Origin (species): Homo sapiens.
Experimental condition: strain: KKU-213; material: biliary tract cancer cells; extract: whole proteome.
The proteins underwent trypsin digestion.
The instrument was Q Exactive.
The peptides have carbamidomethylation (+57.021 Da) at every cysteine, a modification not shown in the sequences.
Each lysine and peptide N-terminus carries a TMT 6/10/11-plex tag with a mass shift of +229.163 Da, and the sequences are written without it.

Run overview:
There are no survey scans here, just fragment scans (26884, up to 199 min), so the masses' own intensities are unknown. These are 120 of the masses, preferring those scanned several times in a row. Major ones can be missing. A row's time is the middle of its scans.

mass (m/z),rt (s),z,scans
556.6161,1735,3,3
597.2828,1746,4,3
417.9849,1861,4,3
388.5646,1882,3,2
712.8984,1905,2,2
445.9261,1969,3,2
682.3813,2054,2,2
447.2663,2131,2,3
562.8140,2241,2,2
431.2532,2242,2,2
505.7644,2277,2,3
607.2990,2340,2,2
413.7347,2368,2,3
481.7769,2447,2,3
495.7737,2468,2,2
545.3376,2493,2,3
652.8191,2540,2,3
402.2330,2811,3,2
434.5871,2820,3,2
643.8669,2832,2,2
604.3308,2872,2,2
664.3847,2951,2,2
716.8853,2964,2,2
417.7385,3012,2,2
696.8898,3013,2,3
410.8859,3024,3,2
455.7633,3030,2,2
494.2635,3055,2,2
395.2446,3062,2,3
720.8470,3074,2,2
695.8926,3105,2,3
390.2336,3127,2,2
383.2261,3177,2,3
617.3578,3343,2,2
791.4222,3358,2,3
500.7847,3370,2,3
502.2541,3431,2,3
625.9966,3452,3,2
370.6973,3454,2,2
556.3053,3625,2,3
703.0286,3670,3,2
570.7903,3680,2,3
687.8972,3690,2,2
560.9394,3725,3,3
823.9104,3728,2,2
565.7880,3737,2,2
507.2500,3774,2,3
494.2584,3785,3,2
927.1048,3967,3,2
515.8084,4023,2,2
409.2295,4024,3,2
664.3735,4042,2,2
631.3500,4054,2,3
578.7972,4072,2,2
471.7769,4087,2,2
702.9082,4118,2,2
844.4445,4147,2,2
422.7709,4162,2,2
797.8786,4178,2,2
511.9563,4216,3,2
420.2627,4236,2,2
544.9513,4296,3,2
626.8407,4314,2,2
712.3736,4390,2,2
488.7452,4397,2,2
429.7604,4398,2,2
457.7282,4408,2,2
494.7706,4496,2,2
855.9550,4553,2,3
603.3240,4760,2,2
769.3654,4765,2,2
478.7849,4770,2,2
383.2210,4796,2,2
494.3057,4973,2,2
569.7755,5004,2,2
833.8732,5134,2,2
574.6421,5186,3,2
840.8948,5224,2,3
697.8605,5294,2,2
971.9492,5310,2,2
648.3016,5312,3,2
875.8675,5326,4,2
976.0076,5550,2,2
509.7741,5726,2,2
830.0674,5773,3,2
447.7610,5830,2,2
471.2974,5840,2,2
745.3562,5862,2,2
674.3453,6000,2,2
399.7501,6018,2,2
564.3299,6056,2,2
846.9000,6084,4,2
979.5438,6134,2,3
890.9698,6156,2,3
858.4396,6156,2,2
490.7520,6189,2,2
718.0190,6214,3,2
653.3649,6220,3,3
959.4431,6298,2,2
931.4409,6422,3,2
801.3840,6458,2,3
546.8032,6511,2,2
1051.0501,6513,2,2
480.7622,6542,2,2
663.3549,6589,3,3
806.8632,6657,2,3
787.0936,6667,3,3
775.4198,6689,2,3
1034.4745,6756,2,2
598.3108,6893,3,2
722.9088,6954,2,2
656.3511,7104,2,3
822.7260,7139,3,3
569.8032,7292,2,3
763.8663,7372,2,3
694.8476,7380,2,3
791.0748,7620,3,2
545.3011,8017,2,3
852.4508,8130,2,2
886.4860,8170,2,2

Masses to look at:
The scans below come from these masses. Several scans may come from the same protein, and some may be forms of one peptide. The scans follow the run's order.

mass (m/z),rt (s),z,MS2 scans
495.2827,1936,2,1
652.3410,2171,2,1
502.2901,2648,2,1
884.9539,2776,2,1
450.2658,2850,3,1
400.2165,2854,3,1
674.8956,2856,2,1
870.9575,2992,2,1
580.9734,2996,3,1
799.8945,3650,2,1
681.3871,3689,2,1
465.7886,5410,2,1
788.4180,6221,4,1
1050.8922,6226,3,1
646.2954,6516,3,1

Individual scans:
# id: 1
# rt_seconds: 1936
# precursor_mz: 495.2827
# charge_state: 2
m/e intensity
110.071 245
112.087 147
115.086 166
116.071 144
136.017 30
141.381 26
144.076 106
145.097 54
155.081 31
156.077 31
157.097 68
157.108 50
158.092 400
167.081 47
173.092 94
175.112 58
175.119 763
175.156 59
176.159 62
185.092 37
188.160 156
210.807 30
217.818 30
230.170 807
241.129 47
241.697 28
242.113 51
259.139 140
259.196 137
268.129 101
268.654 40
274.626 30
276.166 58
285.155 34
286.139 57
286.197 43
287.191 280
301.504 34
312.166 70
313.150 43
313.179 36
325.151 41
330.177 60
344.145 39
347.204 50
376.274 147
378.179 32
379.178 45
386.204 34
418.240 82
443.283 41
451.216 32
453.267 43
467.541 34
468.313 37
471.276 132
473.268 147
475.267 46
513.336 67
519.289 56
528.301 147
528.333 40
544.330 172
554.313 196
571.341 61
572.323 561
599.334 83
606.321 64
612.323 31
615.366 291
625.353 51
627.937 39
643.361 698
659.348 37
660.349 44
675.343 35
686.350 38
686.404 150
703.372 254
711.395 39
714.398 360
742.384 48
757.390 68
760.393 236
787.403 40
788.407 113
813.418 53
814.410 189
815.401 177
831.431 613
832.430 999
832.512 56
Ranking:
  GPSTAATR (0.99)
Protein: Methionine--tRNA ligase, mitochondrial (MARS2, Q96GW9)
Annotated peaks: immonium R-NH3 (112.087); y1-H2O (157.108); y1-NH3 (158.092); y1 (175.119); cleaved tag (230.170); y2-NH3 (259.139); a1 (259.196); int PST-H2O (268.129); y2 (276.166); int PST (286.139); b1 (287.191); y3-NH3 (330.177); y3 (347.204); y4 (418.240); a3 (443.283); b3-H2O (453.267); b3 (471.276); y5 (519.289); a4 (544.330); b4-H2O (554.313); b4 (572.323); y6 (606.321); a5 (615.366); b5-H2O (625.353); b5 (643.361); y7-NH3 (686.350); a6 (686.404); y7 (703.372); b6 (714.398)

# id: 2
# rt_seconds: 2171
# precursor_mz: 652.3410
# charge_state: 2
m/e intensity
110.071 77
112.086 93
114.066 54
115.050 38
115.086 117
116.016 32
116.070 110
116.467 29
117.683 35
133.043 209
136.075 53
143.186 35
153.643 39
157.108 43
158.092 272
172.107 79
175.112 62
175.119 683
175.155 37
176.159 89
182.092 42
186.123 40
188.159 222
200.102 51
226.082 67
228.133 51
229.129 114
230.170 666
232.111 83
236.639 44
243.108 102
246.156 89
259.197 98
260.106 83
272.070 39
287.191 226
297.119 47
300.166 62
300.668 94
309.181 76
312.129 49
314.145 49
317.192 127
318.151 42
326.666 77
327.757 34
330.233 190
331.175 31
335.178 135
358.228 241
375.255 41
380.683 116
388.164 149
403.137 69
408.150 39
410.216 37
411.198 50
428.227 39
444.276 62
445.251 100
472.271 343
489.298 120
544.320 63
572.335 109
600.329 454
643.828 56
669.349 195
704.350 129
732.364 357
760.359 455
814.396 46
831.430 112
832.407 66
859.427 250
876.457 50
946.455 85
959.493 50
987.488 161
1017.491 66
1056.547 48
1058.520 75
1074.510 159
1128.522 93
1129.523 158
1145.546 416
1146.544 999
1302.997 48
Ranking:
  GANQCVQAAR (0.99)
Protein: Ribokinase (RBKS, Q9H477)
Annotated peaks: immonium R-NH3 (112.086); immonium C(cam) (133.043); y1-H2O (157.108); y1-NH3 (158.092); y1 (175.119); y2-NH3 (229.129); cleaved tag (230.170); y2 (246.156); a1 (259.197); b1 (287.191); y3-NH3 (300.166); int ANQ (314.145); y3 (317.192); a2 (330.233); b2 (358.228); int QCV (388.164); int NQC (403.137); y4-NH3 (428.227); a3 (444.276); y4 (445.251); b3 (472.271); y5 (544.320); a4 (572.335); b4 (600.329); parent-NH3++ (643.828); y6 (704.350); a5 (732.364); b5 (760.359); a6 (831.430); y7 (832.407); b6 (859.427); y8 (946.455); a7 (959.493); b7 (987.488); y9 (1017.491); b8 (1058.520)

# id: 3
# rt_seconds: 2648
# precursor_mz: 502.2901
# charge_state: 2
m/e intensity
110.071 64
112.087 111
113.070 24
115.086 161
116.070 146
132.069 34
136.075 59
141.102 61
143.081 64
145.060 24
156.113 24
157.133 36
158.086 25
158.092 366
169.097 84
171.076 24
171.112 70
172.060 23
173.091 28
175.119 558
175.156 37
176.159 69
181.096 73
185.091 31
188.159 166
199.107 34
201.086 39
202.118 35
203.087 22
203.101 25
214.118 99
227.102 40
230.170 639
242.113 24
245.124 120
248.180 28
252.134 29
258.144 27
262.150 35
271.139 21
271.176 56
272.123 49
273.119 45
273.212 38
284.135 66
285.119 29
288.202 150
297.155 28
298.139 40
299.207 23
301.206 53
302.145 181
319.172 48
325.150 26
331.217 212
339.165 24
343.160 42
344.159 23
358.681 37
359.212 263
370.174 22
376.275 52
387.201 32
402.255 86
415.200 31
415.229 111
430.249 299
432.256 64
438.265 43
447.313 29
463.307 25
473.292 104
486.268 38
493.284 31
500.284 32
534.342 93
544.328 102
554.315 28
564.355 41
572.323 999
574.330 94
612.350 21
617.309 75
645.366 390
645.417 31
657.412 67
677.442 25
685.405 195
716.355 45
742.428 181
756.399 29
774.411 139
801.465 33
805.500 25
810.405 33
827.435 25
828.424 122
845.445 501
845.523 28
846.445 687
Ranking:
  EAAALGSR (0.99)
Protein: V-type proton ATPase subunit G 1 (ATP6V1G1, O75348)
Annotated peaks: immonium R-NH3 (112.087); int AA-CO (115.086); int AA (143.081); int GS (145.060); y1-NH3 (158.092); int LG (171.112); y1 (175.119); int AAA (214.118); cleaved tag (230.170); y2-NH3 (245.124); int LGS (258.144); y2 (262.150); y3-NH3 (302.145); y3 (319.172); a1 (331.217); b1 (359.212); a2 (402.255); y4-NH3 (415.229); b2 (430.249); y4 (432.256); a3 (473.292); y5-NH3 (486.268); parent-H2O++ (493.284); a4 (544.328); b4-H2O (554.315); b4 (572.323); y6 (574.330); y7 (645.366); a5 (657.412); b5 (685.405); b6 (742.428)

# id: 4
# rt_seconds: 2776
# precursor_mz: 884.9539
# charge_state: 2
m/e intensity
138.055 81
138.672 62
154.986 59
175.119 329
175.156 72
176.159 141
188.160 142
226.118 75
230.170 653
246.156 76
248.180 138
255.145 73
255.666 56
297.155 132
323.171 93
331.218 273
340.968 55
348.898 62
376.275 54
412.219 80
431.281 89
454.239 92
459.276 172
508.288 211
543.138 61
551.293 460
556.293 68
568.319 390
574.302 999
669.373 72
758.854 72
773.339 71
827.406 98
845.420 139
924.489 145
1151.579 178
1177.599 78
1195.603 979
Ranking:
  TQDPSSPGTTPPQAR (0.99)
Protein: Chromatin assembly factor 1 subunit B (CHAF1B, Q13112)
Annotated peaks: y1 (175.119); int PQ (226.118); cleaved tag (230.170); y2 (246.156); int PQA (297.155); int PPQ (323.171); b1 (331.218); a2 (431.281); y4-NH3 (454.239); b2 (459.276); y5-NH3 (551.293); b3-H2O (556.293); y5 (568.319); b3 (574.302); y6 (669.373); b6-H2O (827.406); b6 (845.420); y9 (924.489); y12-H2O (1177.599); y12 (1195.603)

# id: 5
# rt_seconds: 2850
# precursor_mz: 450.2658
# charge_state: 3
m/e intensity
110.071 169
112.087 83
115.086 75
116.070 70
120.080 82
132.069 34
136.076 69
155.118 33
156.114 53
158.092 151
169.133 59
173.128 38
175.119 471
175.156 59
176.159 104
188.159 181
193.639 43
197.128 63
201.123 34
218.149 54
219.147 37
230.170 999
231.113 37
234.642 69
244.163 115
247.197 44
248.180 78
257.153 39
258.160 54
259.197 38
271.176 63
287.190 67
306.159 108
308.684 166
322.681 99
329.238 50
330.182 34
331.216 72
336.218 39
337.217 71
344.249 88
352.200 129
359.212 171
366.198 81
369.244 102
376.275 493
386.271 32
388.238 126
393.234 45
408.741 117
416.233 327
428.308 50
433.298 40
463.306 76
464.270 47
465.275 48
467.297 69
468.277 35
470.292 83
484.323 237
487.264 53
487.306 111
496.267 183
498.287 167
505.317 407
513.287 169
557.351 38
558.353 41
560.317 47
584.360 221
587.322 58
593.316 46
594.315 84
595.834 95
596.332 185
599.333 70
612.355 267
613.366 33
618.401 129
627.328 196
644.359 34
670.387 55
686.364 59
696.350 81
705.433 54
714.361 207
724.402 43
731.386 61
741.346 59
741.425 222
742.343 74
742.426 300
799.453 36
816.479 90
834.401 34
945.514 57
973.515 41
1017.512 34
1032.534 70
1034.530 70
Ranking:
  REESLEK (0.99)
Protein: Nuclear pore complex protein Nup133 (NUP133, Q8WUM0)
Annotated peaks: immonium R-NH3 (112.087); b1++ (193.639); cleaved tag (230.170); b2++ (258.160); b3++ (322.681); b4++ (366.198); y1 (376.275); b1 (386.271); b6++ (487.264); y2-H2O (487.306); b2-NH3 (498.287); y2 (505.317); y3 (618.401); b3-NH3 (627.328); b3 (644.359); y4 (705.433); b4-NH3 (714.361); b4 (731.386); y6-H2O (945.514); b6 (973.515)

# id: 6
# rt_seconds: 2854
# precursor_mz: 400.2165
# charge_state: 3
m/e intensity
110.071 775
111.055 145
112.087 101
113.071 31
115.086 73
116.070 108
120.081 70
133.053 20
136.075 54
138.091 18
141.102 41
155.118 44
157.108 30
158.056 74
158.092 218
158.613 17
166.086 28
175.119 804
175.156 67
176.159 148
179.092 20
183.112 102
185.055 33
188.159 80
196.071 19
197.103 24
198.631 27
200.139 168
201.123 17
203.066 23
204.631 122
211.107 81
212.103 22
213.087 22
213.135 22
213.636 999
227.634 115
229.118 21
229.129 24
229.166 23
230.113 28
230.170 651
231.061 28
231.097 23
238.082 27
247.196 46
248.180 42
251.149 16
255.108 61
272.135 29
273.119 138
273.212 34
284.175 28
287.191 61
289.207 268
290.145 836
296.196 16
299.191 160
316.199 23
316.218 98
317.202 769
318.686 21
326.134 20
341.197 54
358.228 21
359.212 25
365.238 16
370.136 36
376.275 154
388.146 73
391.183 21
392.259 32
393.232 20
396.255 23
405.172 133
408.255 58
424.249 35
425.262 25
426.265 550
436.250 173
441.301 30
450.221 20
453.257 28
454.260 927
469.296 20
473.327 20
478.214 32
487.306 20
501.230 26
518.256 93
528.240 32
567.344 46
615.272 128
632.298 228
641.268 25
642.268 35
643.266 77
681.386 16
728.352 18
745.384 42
Ranking:
  SHLNLDDR (0.99)
Protein: Polynucleotide 5'-hydroxyl-kinase NOL9 (NOL9, Q5SY16)
Annotated peaks: immonium H (110.071); immonium R-NH3 (112.087); y1-H2O (157.108); y1-NH3 (158.092); y1 (175.119); int LD-CO (201.123); int DD-CO (203.066); b2++ (227.634); int LD (229.118); cleaved tag (230.170); int DD (231.061); int HL (251.149); y2-H2O (272.135); y2-NH3 (273.119); b3++ (284.175); a1 (289.207); y2 (290.145); b1 (317.202); b4++ (341.197); y3-NH3 (388.146); y3 (405.172); a2 (426.265); b2-H2O (436.250); b2 (454.260); y4-NH3 (501.230); y4 (518.256); b3 (567.344); y5-NH3 (615.272); y5 (632.298); b4 (681.386); y6-NH3 (728.352); y6 (745.384)

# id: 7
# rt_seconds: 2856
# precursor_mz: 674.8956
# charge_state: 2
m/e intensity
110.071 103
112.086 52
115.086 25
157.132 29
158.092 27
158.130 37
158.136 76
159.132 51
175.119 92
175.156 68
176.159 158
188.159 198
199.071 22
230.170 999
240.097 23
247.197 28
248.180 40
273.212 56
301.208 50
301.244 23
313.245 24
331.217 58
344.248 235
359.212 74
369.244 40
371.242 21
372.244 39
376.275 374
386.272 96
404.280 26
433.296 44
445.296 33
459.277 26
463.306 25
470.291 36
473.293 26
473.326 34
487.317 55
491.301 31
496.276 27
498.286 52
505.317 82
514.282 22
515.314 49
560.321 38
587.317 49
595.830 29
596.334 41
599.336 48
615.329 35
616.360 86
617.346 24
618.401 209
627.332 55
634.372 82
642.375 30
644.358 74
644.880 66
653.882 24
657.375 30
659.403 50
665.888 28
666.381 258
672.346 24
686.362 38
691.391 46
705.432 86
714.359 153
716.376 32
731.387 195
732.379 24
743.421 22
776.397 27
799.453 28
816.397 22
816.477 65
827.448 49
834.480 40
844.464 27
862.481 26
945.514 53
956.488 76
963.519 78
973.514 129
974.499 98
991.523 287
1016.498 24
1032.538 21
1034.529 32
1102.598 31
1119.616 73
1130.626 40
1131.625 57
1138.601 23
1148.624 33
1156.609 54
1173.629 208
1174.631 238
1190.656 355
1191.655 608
The same neutral mass as scan 5, at another charge and at about the same time. The peaks in common include that scan's b1, b3, b4, b6, y1, y2, y3 and y4.
Ranking:
  REESLEK (0.99)
Protein: Nuclear pore complex protein Nup133 (NUP133, Q8WUM0)
Annotated peaks: immonium R-NH3 (112.086); cleaved tag (230.170); y1 (376.275); b1 (386.272); a2 (487.317); b2-NH3 (498.286); y2 (505.317); b2 (515.314); a3 (616.360); y3 (618.401); b3-NH3 (627.332); b3 (644.358); parent-H2O++ (665.888); parent-NH3++ (666.381); y4 (705.432); b4-NH3 (714.359); b4 (731.387); a5 (816.477); b5-NH3 (827.448); y5 (834.480); b5 (844.464); y6-H2O (945.514); b6-NH3 (956.488); y6 (963.519); b6 (973.514)

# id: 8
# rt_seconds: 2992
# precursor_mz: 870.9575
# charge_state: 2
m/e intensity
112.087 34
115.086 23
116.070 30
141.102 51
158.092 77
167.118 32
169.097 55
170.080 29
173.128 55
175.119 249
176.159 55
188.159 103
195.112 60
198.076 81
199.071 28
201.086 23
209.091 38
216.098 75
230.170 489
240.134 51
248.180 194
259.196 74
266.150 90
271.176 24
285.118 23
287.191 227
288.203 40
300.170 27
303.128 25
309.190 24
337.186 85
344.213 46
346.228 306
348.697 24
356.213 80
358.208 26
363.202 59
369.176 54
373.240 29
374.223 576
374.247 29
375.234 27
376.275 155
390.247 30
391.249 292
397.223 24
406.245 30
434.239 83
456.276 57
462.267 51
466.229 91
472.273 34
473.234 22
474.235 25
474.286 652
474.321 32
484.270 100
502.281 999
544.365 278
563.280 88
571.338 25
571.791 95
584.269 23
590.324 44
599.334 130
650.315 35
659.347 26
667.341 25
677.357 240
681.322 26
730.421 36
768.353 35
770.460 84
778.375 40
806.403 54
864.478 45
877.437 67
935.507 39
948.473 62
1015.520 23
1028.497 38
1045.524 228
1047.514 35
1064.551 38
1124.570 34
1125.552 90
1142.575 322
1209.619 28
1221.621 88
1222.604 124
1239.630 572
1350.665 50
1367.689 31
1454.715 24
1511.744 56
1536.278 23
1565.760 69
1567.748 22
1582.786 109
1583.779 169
Ranking:
  GSQPPPAAESQSSLR (0.99)
Protein: Band 4.1-like protein 2 (EPB41L2, O43491)
Annotated peaks: immonium R-NH3 (112.087); int PA-CO (141.102); y1-NH3 (158.092); int PP-CO (167.118); int PA (169.097); y1 (175.119); int PP (195.112); int AE (201.086); int SQ (216.098); cleaved tag (230.170); int PAA (240.134); a1 (259.196); int PPA (266.150); y2-NH3 (271.176); int SQS-H2O (285.118); b1 (287.191); y2 (288.203); int SQS (303.128); int PPAA (337.186); a2 (346.228); b2-H2O (356.213); y3-NH3 (358.208); int PPPA (363.202); int PAAE (369.176); b2 (374.223); y3 (375.234); int PPPAA (434.239); y4 (462.267); y9-NH3++ (466.229); a3 (474.286); b3-H2O (484.270); b3 (502.281); y11-NH3++ (563.280); a4 (571.338); y11++ (571.791); int PAAESQ (584.269); y5 (590.324); b4 (599.334); y6-H2O (659.347); y6 (677.357); y7 (806.403); b7 (864.478); y8 (877.437); b8 (935.507); y9 (948.473); y10-NH3 (1028.497); y10 (1045.524); b9 (1064.551); y11-H2O (1124.570); y11-NH3 (1125.552); y11 (1142.575); y12-H2O (1221.621); y12-NH3 (1222.604); y12 (1239.630); y13-NH3 (1350.665); y13 (1367.689); y14 (1454.715)

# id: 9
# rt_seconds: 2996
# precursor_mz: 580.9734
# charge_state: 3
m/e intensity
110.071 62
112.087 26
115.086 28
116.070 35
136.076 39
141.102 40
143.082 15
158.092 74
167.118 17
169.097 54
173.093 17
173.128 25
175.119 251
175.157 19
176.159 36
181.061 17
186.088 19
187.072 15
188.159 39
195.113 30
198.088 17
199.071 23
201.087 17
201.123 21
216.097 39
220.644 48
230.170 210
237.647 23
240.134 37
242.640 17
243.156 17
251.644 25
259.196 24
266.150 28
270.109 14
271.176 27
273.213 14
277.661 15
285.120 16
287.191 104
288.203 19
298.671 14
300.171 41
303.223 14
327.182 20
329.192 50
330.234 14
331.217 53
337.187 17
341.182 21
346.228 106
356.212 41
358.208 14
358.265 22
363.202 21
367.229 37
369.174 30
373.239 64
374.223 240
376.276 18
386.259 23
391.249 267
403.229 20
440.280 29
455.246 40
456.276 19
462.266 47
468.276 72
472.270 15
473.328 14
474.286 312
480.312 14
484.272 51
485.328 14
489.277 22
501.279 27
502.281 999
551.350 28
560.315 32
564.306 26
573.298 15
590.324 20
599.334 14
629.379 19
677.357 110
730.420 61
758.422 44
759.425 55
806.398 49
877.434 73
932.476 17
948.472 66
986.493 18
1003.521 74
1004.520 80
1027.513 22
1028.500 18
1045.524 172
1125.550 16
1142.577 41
The same neutral mass as scan 8, at another charge and at about the same time. Shared peaks include scan 8's y4, y5, y6, y7, y8, y9, y10 and y11.
Ranking:
  GSQPPPAAESQSSLR (0.99)
Protein: Band 4.1-like protein 2 (EPB41L2, O43491)
Annotated peaks: immonium R-NH3 (112.087); int AA-CO (115.086); int PA-CO (141.102); int AA (143.082); y1-NH3 (158.092); int PP-CO (167.118); int PA (169.097); int AE-CO (173.093); int SL-CO (173.128); y1 (175.119); int PP (195.113); int SQ-H2O (198.088); int AE (201.087); int SL (201.123); int SQ (216.097); cleaved tag (230.170); int PAA (240.134); a1 (259.196); int PPA (266.150); y2-NH3 (271.176); b1 (287.191); y2 (288.203); int PPAA (337.187); a2 (346.228); b2-H2O (356.212); y3-NH3 (358.208); int PPPA (363.202); int PAAE (369.174); b2 (374.223); y4 (462.266); a3 (474.286); b3-H2O (484.272); b3 (502.281); y5-NH3 (573.298); y5 (590.324); b4 (599.334); y6 (677.357); y7 (806.398); y8 (877.434); y9 (948.472); y10-H2O (1027.513); y10-NH3 (1028.500); y10 (1045.524); y11-NH3 (1125.550); y11 (1142.577)
Likely co-fragmented peptide: GVVSGEVER [z=2] - b2 (386.259); y3 (403.229); b3 (485.328); b5 (629.379); b6 (758.422)

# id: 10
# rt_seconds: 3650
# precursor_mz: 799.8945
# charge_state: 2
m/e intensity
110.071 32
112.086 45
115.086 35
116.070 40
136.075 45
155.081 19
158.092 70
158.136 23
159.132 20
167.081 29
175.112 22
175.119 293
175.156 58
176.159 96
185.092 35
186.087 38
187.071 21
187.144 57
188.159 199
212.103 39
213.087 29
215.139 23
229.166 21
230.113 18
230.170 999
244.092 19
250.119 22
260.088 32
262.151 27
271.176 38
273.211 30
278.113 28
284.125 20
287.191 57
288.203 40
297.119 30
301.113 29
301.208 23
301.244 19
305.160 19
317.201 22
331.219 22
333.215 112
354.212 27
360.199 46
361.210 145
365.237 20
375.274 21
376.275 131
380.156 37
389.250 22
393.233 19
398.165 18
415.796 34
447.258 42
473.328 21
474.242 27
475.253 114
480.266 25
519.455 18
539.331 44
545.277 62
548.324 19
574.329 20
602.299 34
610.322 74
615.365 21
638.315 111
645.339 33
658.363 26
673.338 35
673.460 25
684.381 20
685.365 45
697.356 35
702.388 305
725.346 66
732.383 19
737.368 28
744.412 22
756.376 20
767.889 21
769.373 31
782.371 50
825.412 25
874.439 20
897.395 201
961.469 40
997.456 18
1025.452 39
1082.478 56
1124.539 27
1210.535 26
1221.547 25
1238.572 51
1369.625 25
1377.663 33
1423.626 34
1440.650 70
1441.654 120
Ranking:
  MNYSGDQGQTIR (0.99)
Protein: E3 ubiquitin-protein ligase UBR4 (UBR4, Q5T4S7)
Annotated peaks: immonium R-NH3 (112.086); immonium Y (136.075); y1-NH3 (158.092); y1 (175.119); cleaved tag (230.170); int SGD (260.088); y2-NH3 (271.176); y2 (288.203); int GDQ (301.113); a1 (333.215); b1 (361.210); y3 (389.250); a2 (447.258); b2 (475.253); y5 (574.329); a3 (610.322); b3 (638.315); y6-H2O (684.381); y6-NH3 (685.365); a4 (697.356); y6 (702.388); b4 (725.346); b5 (782.371); y8 (874.439); b6 (897.395); y9 (961.469); a7 (997.456); b7 (1025.452); b8 (1082.478); y10 (1124.539); b9 (1210.535); y11-NH3 (1221.547); y11 (1238.572)

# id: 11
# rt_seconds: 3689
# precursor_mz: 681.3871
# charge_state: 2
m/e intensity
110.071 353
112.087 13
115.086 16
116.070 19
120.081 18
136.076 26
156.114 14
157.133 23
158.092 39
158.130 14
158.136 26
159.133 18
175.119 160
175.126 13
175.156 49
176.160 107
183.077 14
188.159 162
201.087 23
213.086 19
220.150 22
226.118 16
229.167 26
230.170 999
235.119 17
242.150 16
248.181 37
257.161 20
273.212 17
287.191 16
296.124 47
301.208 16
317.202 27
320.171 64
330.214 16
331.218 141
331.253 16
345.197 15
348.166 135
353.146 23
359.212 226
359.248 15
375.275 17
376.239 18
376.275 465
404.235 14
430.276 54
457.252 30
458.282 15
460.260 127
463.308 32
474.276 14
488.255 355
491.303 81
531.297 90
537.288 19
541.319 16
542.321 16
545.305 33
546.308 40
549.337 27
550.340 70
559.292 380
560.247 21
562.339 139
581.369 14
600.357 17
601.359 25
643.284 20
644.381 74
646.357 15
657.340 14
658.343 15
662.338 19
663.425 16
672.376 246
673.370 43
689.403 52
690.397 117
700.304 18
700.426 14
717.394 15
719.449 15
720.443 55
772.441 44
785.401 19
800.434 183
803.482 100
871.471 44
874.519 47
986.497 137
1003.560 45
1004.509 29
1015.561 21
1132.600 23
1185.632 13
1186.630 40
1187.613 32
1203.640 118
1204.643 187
Ranking:
  EEALQADK (0.99)
Protein: E3 ubiquitin-protein ligase UBR4 (UBR4, Q5T4S7)
Annotated peaks: int EA-H2O (183.077); int EA (201.087); cleaved tag (230.170); int LQ (242.150); a1 (331.218); b1 (359.212); y1-NH3 (359.248); y1 (376.275); a2 (460.260); y2-NH3 (474.276); b2 (488.255); y2 (491.303); a3 (531.297); b3 (559.292); y3 (562.339); a4 (644.381); b4 (672.376); y4-NH3 (673.370); y4 (690.397); a5 (772.441); b5 (800.434); y5 (803.482); b6 (871.471); y6 (874.519); b7 (986.497); y7 (1003.560)

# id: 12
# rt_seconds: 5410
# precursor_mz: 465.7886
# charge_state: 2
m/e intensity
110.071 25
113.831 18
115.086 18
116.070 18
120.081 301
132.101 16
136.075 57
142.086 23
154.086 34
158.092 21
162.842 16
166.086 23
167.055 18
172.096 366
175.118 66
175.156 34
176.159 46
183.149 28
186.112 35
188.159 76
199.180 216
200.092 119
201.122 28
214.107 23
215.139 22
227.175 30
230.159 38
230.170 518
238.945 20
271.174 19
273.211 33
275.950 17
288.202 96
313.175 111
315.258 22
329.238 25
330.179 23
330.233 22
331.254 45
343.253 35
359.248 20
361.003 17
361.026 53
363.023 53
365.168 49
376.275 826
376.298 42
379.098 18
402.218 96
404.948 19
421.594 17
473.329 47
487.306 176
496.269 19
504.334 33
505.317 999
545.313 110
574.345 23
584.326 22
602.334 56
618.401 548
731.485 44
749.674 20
Ranking: unknown

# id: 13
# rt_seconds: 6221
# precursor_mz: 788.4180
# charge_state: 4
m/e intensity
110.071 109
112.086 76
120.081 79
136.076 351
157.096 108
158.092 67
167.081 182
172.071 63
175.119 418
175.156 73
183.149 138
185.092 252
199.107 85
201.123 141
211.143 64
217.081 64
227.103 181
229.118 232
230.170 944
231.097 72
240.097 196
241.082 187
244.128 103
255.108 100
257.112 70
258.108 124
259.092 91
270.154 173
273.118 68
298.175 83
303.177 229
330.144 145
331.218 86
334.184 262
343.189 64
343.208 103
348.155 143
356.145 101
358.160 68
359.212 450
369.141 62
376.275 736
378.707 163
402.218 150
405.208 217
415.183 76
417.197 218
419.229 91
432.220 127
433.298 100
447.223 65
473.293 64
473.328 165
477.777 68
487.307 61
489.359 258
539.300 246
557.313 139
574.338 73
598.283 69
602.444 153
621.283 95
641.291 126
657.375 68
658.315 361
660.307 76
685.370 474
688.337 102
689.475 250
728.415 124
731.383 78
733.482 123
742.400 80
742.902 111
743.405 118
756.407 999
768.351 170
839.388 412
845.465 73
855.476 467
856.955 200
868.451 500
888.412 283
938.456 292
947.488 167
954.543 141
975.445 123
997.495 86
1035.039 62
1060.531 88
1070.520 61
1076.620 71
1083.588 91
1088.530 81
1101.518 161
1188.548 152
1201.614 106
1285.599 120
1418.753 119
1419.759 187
Ranking:
  EPTQAVVEEQVLDKEEPLPEEQR (0.99)
Protein: Band 4.1-like protein 2 (EPB41L2, O43491)
Annotated peaks: immonium R-NH3 (112.086); y1-NH3 (158.092); y1 (175.119); cleaved tag (230.170); y2 (303.177); a1 (331.218); int EEP (356.145); int VEE (358.160); b1 (359.212); y3 (432.220); b3-H2O (539.300); b3 (557.313); y5-NH3 (641.291); a4 (657.375); y5 (658.315); b4 (685.370); a5 (728.415); y10++ (742.400); y10++ isotope (742.902); y10++ 2nd isotope (743.405); b5 (756.407); b6 (855.476); y7 (868.451); b7 (954.543); y8 (997.495); b8 (1083.588)
Likely co-fragmented peptide: GDEELDSLIK [z=2] - y1 (376.275); b2 (402.218); y2 (489.359); y3 (602.444); b4 (660.307); y4 (689.475); b6 (888.412); b7 (975.445); b8 (1088.530); b9 (1201.614)

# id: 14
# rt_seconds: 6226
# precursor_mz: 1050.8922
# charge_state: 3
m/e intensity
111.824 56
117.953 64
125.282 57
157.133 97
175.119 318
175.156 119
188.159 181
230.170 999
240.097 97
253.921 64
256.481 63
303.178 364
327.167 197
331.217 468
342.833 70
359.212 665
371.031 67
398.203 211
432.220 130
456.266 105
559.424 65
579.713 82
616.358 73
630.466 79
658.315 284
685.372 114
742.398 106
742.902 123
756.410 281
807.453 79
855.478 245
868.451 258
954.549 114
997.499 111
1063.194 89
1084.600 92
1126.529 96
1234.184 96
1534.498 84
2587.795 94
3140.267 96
The same neutral mass as scan 13, at another charge and at about the same time. Recurring here: scan 13's b7, y1, y2, y3, y5, y7, y8 and y10++.
Ranking:
  EPTQAVVEEQVLDKEEPLPEEQR (0.99)
Protein: Band 4.1-like protein 2 (EPB41L2, O43491)
Annotated peaks: y1 (175.119); cleaved tag (230.170); y2 (303.178); int PTQ (327.167); a1 (331.217); b1 (359.212); int PTQA (398.203); y3 (432.220); b2 (456.266); y5 (658.315); b4 (685.372); y10++ (742.398); y10++ isotope (742.902); b5 (756.410); b6 (855.478); y7 (868.451); b7 (954.549); y8 (997.499); y9 (1126.529)

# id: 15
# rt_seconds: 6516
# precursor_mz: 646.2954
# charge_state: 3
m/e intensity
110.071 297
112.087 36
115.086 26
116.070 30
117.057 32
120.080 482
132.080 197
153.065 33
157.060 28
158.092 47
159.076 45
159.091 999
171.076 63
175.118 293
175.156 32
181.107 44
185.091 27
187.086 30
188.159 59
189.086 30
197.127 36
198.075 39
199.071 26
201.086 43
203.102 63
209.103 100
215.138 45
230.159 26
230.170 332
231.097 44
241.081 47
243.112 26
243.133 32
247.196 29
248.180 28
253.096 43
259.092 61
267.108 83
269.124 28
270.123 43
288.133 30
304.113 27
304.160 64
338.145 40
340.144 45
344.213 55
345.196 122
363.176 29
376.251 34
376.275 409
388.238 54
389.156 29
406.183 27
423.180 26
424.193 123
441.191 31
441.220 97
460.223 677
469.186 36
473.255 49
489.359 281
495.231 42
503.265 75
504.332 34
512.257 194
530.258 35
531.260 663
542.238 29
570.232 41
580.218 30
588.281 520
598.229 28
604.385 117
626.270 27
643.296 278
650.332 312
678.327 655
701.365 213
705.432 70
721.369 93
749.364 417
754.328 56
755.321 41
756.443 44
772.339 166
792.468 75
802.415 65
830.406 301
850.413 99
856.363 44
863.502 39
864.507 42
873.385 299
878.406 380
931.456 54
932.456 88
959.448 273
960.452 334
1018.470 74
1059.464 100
Ranking:
  DDAFAEWTEMAHER (0.99)
Protein: Protein wntless homolog (WLS, Q5T9L3)
Annotated peaks: immonium H (110.071); immonium R-NH3 (112.087); immonium F (120.080); y1-NH3 (158.092); immonium W (159.091); y1 (175.118); int AH-CO (181.107); int AE (201.086); int TE-CO (203.102); int AH (209.103); cleaved tag (230.170); int TE (231.097); int HE (267.108); int WT-H2O (270.123); int WT (288.133); y2 (304.160); int AHE (338.145); int MAH (340.144); b1 (345.196); y3-NH3 (424.193); y3 (441.220); b2 (460.223); int EMAH (469.186); y4-NH3 (495.231); a3 (503.265); y4 (512.257); b3 (531.260); y5-NH3 (626.270); y5 (643.296); a4 (650.332); b4 (678.327); a5 (721.369); b5 (749.364); y6-H2O (754.328); y6 (772.339); a6 (850.413); y7-NH3 (856.363); y7 (873.385); b6 (878.406); y8 (1059.464)
Likely co-fragmented peptide: NEDLEEIASTDLK [z=3] - y1 (376.275); b2 (473.255); y2 (489.359); b3 (588.281); y3 (604.385); b4 (701.365); y4 (705.432); y5 (792.468); b5 (830.406); y6 (863.502); b6 (959.448)

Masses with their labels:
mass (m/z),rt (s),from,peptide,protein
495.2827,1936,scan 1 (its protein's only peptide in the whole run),GPSTAATR,MARS2 (rests on one peptide)
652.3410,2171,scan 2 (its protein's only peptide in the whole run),GANQCVQAAR,RBKS (rests on one peptide)
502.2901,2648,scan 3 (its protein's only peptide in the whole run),EAAALGSR,ATP6V1G1 (rests on one peptide)
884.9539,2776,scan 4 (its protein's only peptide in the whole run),TQDPSSPGTTPPQAR,CHAF1B (rests on one peptide)
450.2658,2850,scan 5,REESLEK,NUP133
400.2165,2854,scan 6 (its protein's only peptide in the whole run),SHLNLDDR,NOL9 (rests on one peptide)
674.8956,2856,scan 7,REESLEK,NUP133
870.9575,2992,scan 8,GSQPPPAAESQSSLR,EPB41L2
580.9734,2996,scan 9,GSQPPPAAESQSSLR,EPB41L2
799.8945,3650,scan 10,MNYSGDQGQTIR,UBR4
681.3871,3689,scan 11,EEALQADK,UBR4
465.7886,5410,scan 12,unlabelled,-
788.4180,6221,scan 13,EPTQAVVEEQVLDKEEPLPEEQR,EPB41L2
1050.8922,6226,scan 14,EPTQAVVEEQVLDKEEPLPEEQR,EPB41L2
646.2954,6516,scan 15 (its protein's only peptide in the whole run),DDAFAEWTEMAHER,WLS (rests on one peptide)

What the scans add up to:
- Scans 8, 9, 13 and 14: 2 peptides of Band 4.1-like protein 2 (EPB41L2, O43491). These scans cover residues 46-60 and 101-123 of its 1005 residues.
- Scans 10 and 11: 2 peptides of E3 ubiquitin-protein ligase UBR4 (UBR4, Q5T4S7). These scans cover residues 1875-1886 and 2392-2399 of its 5183 residues.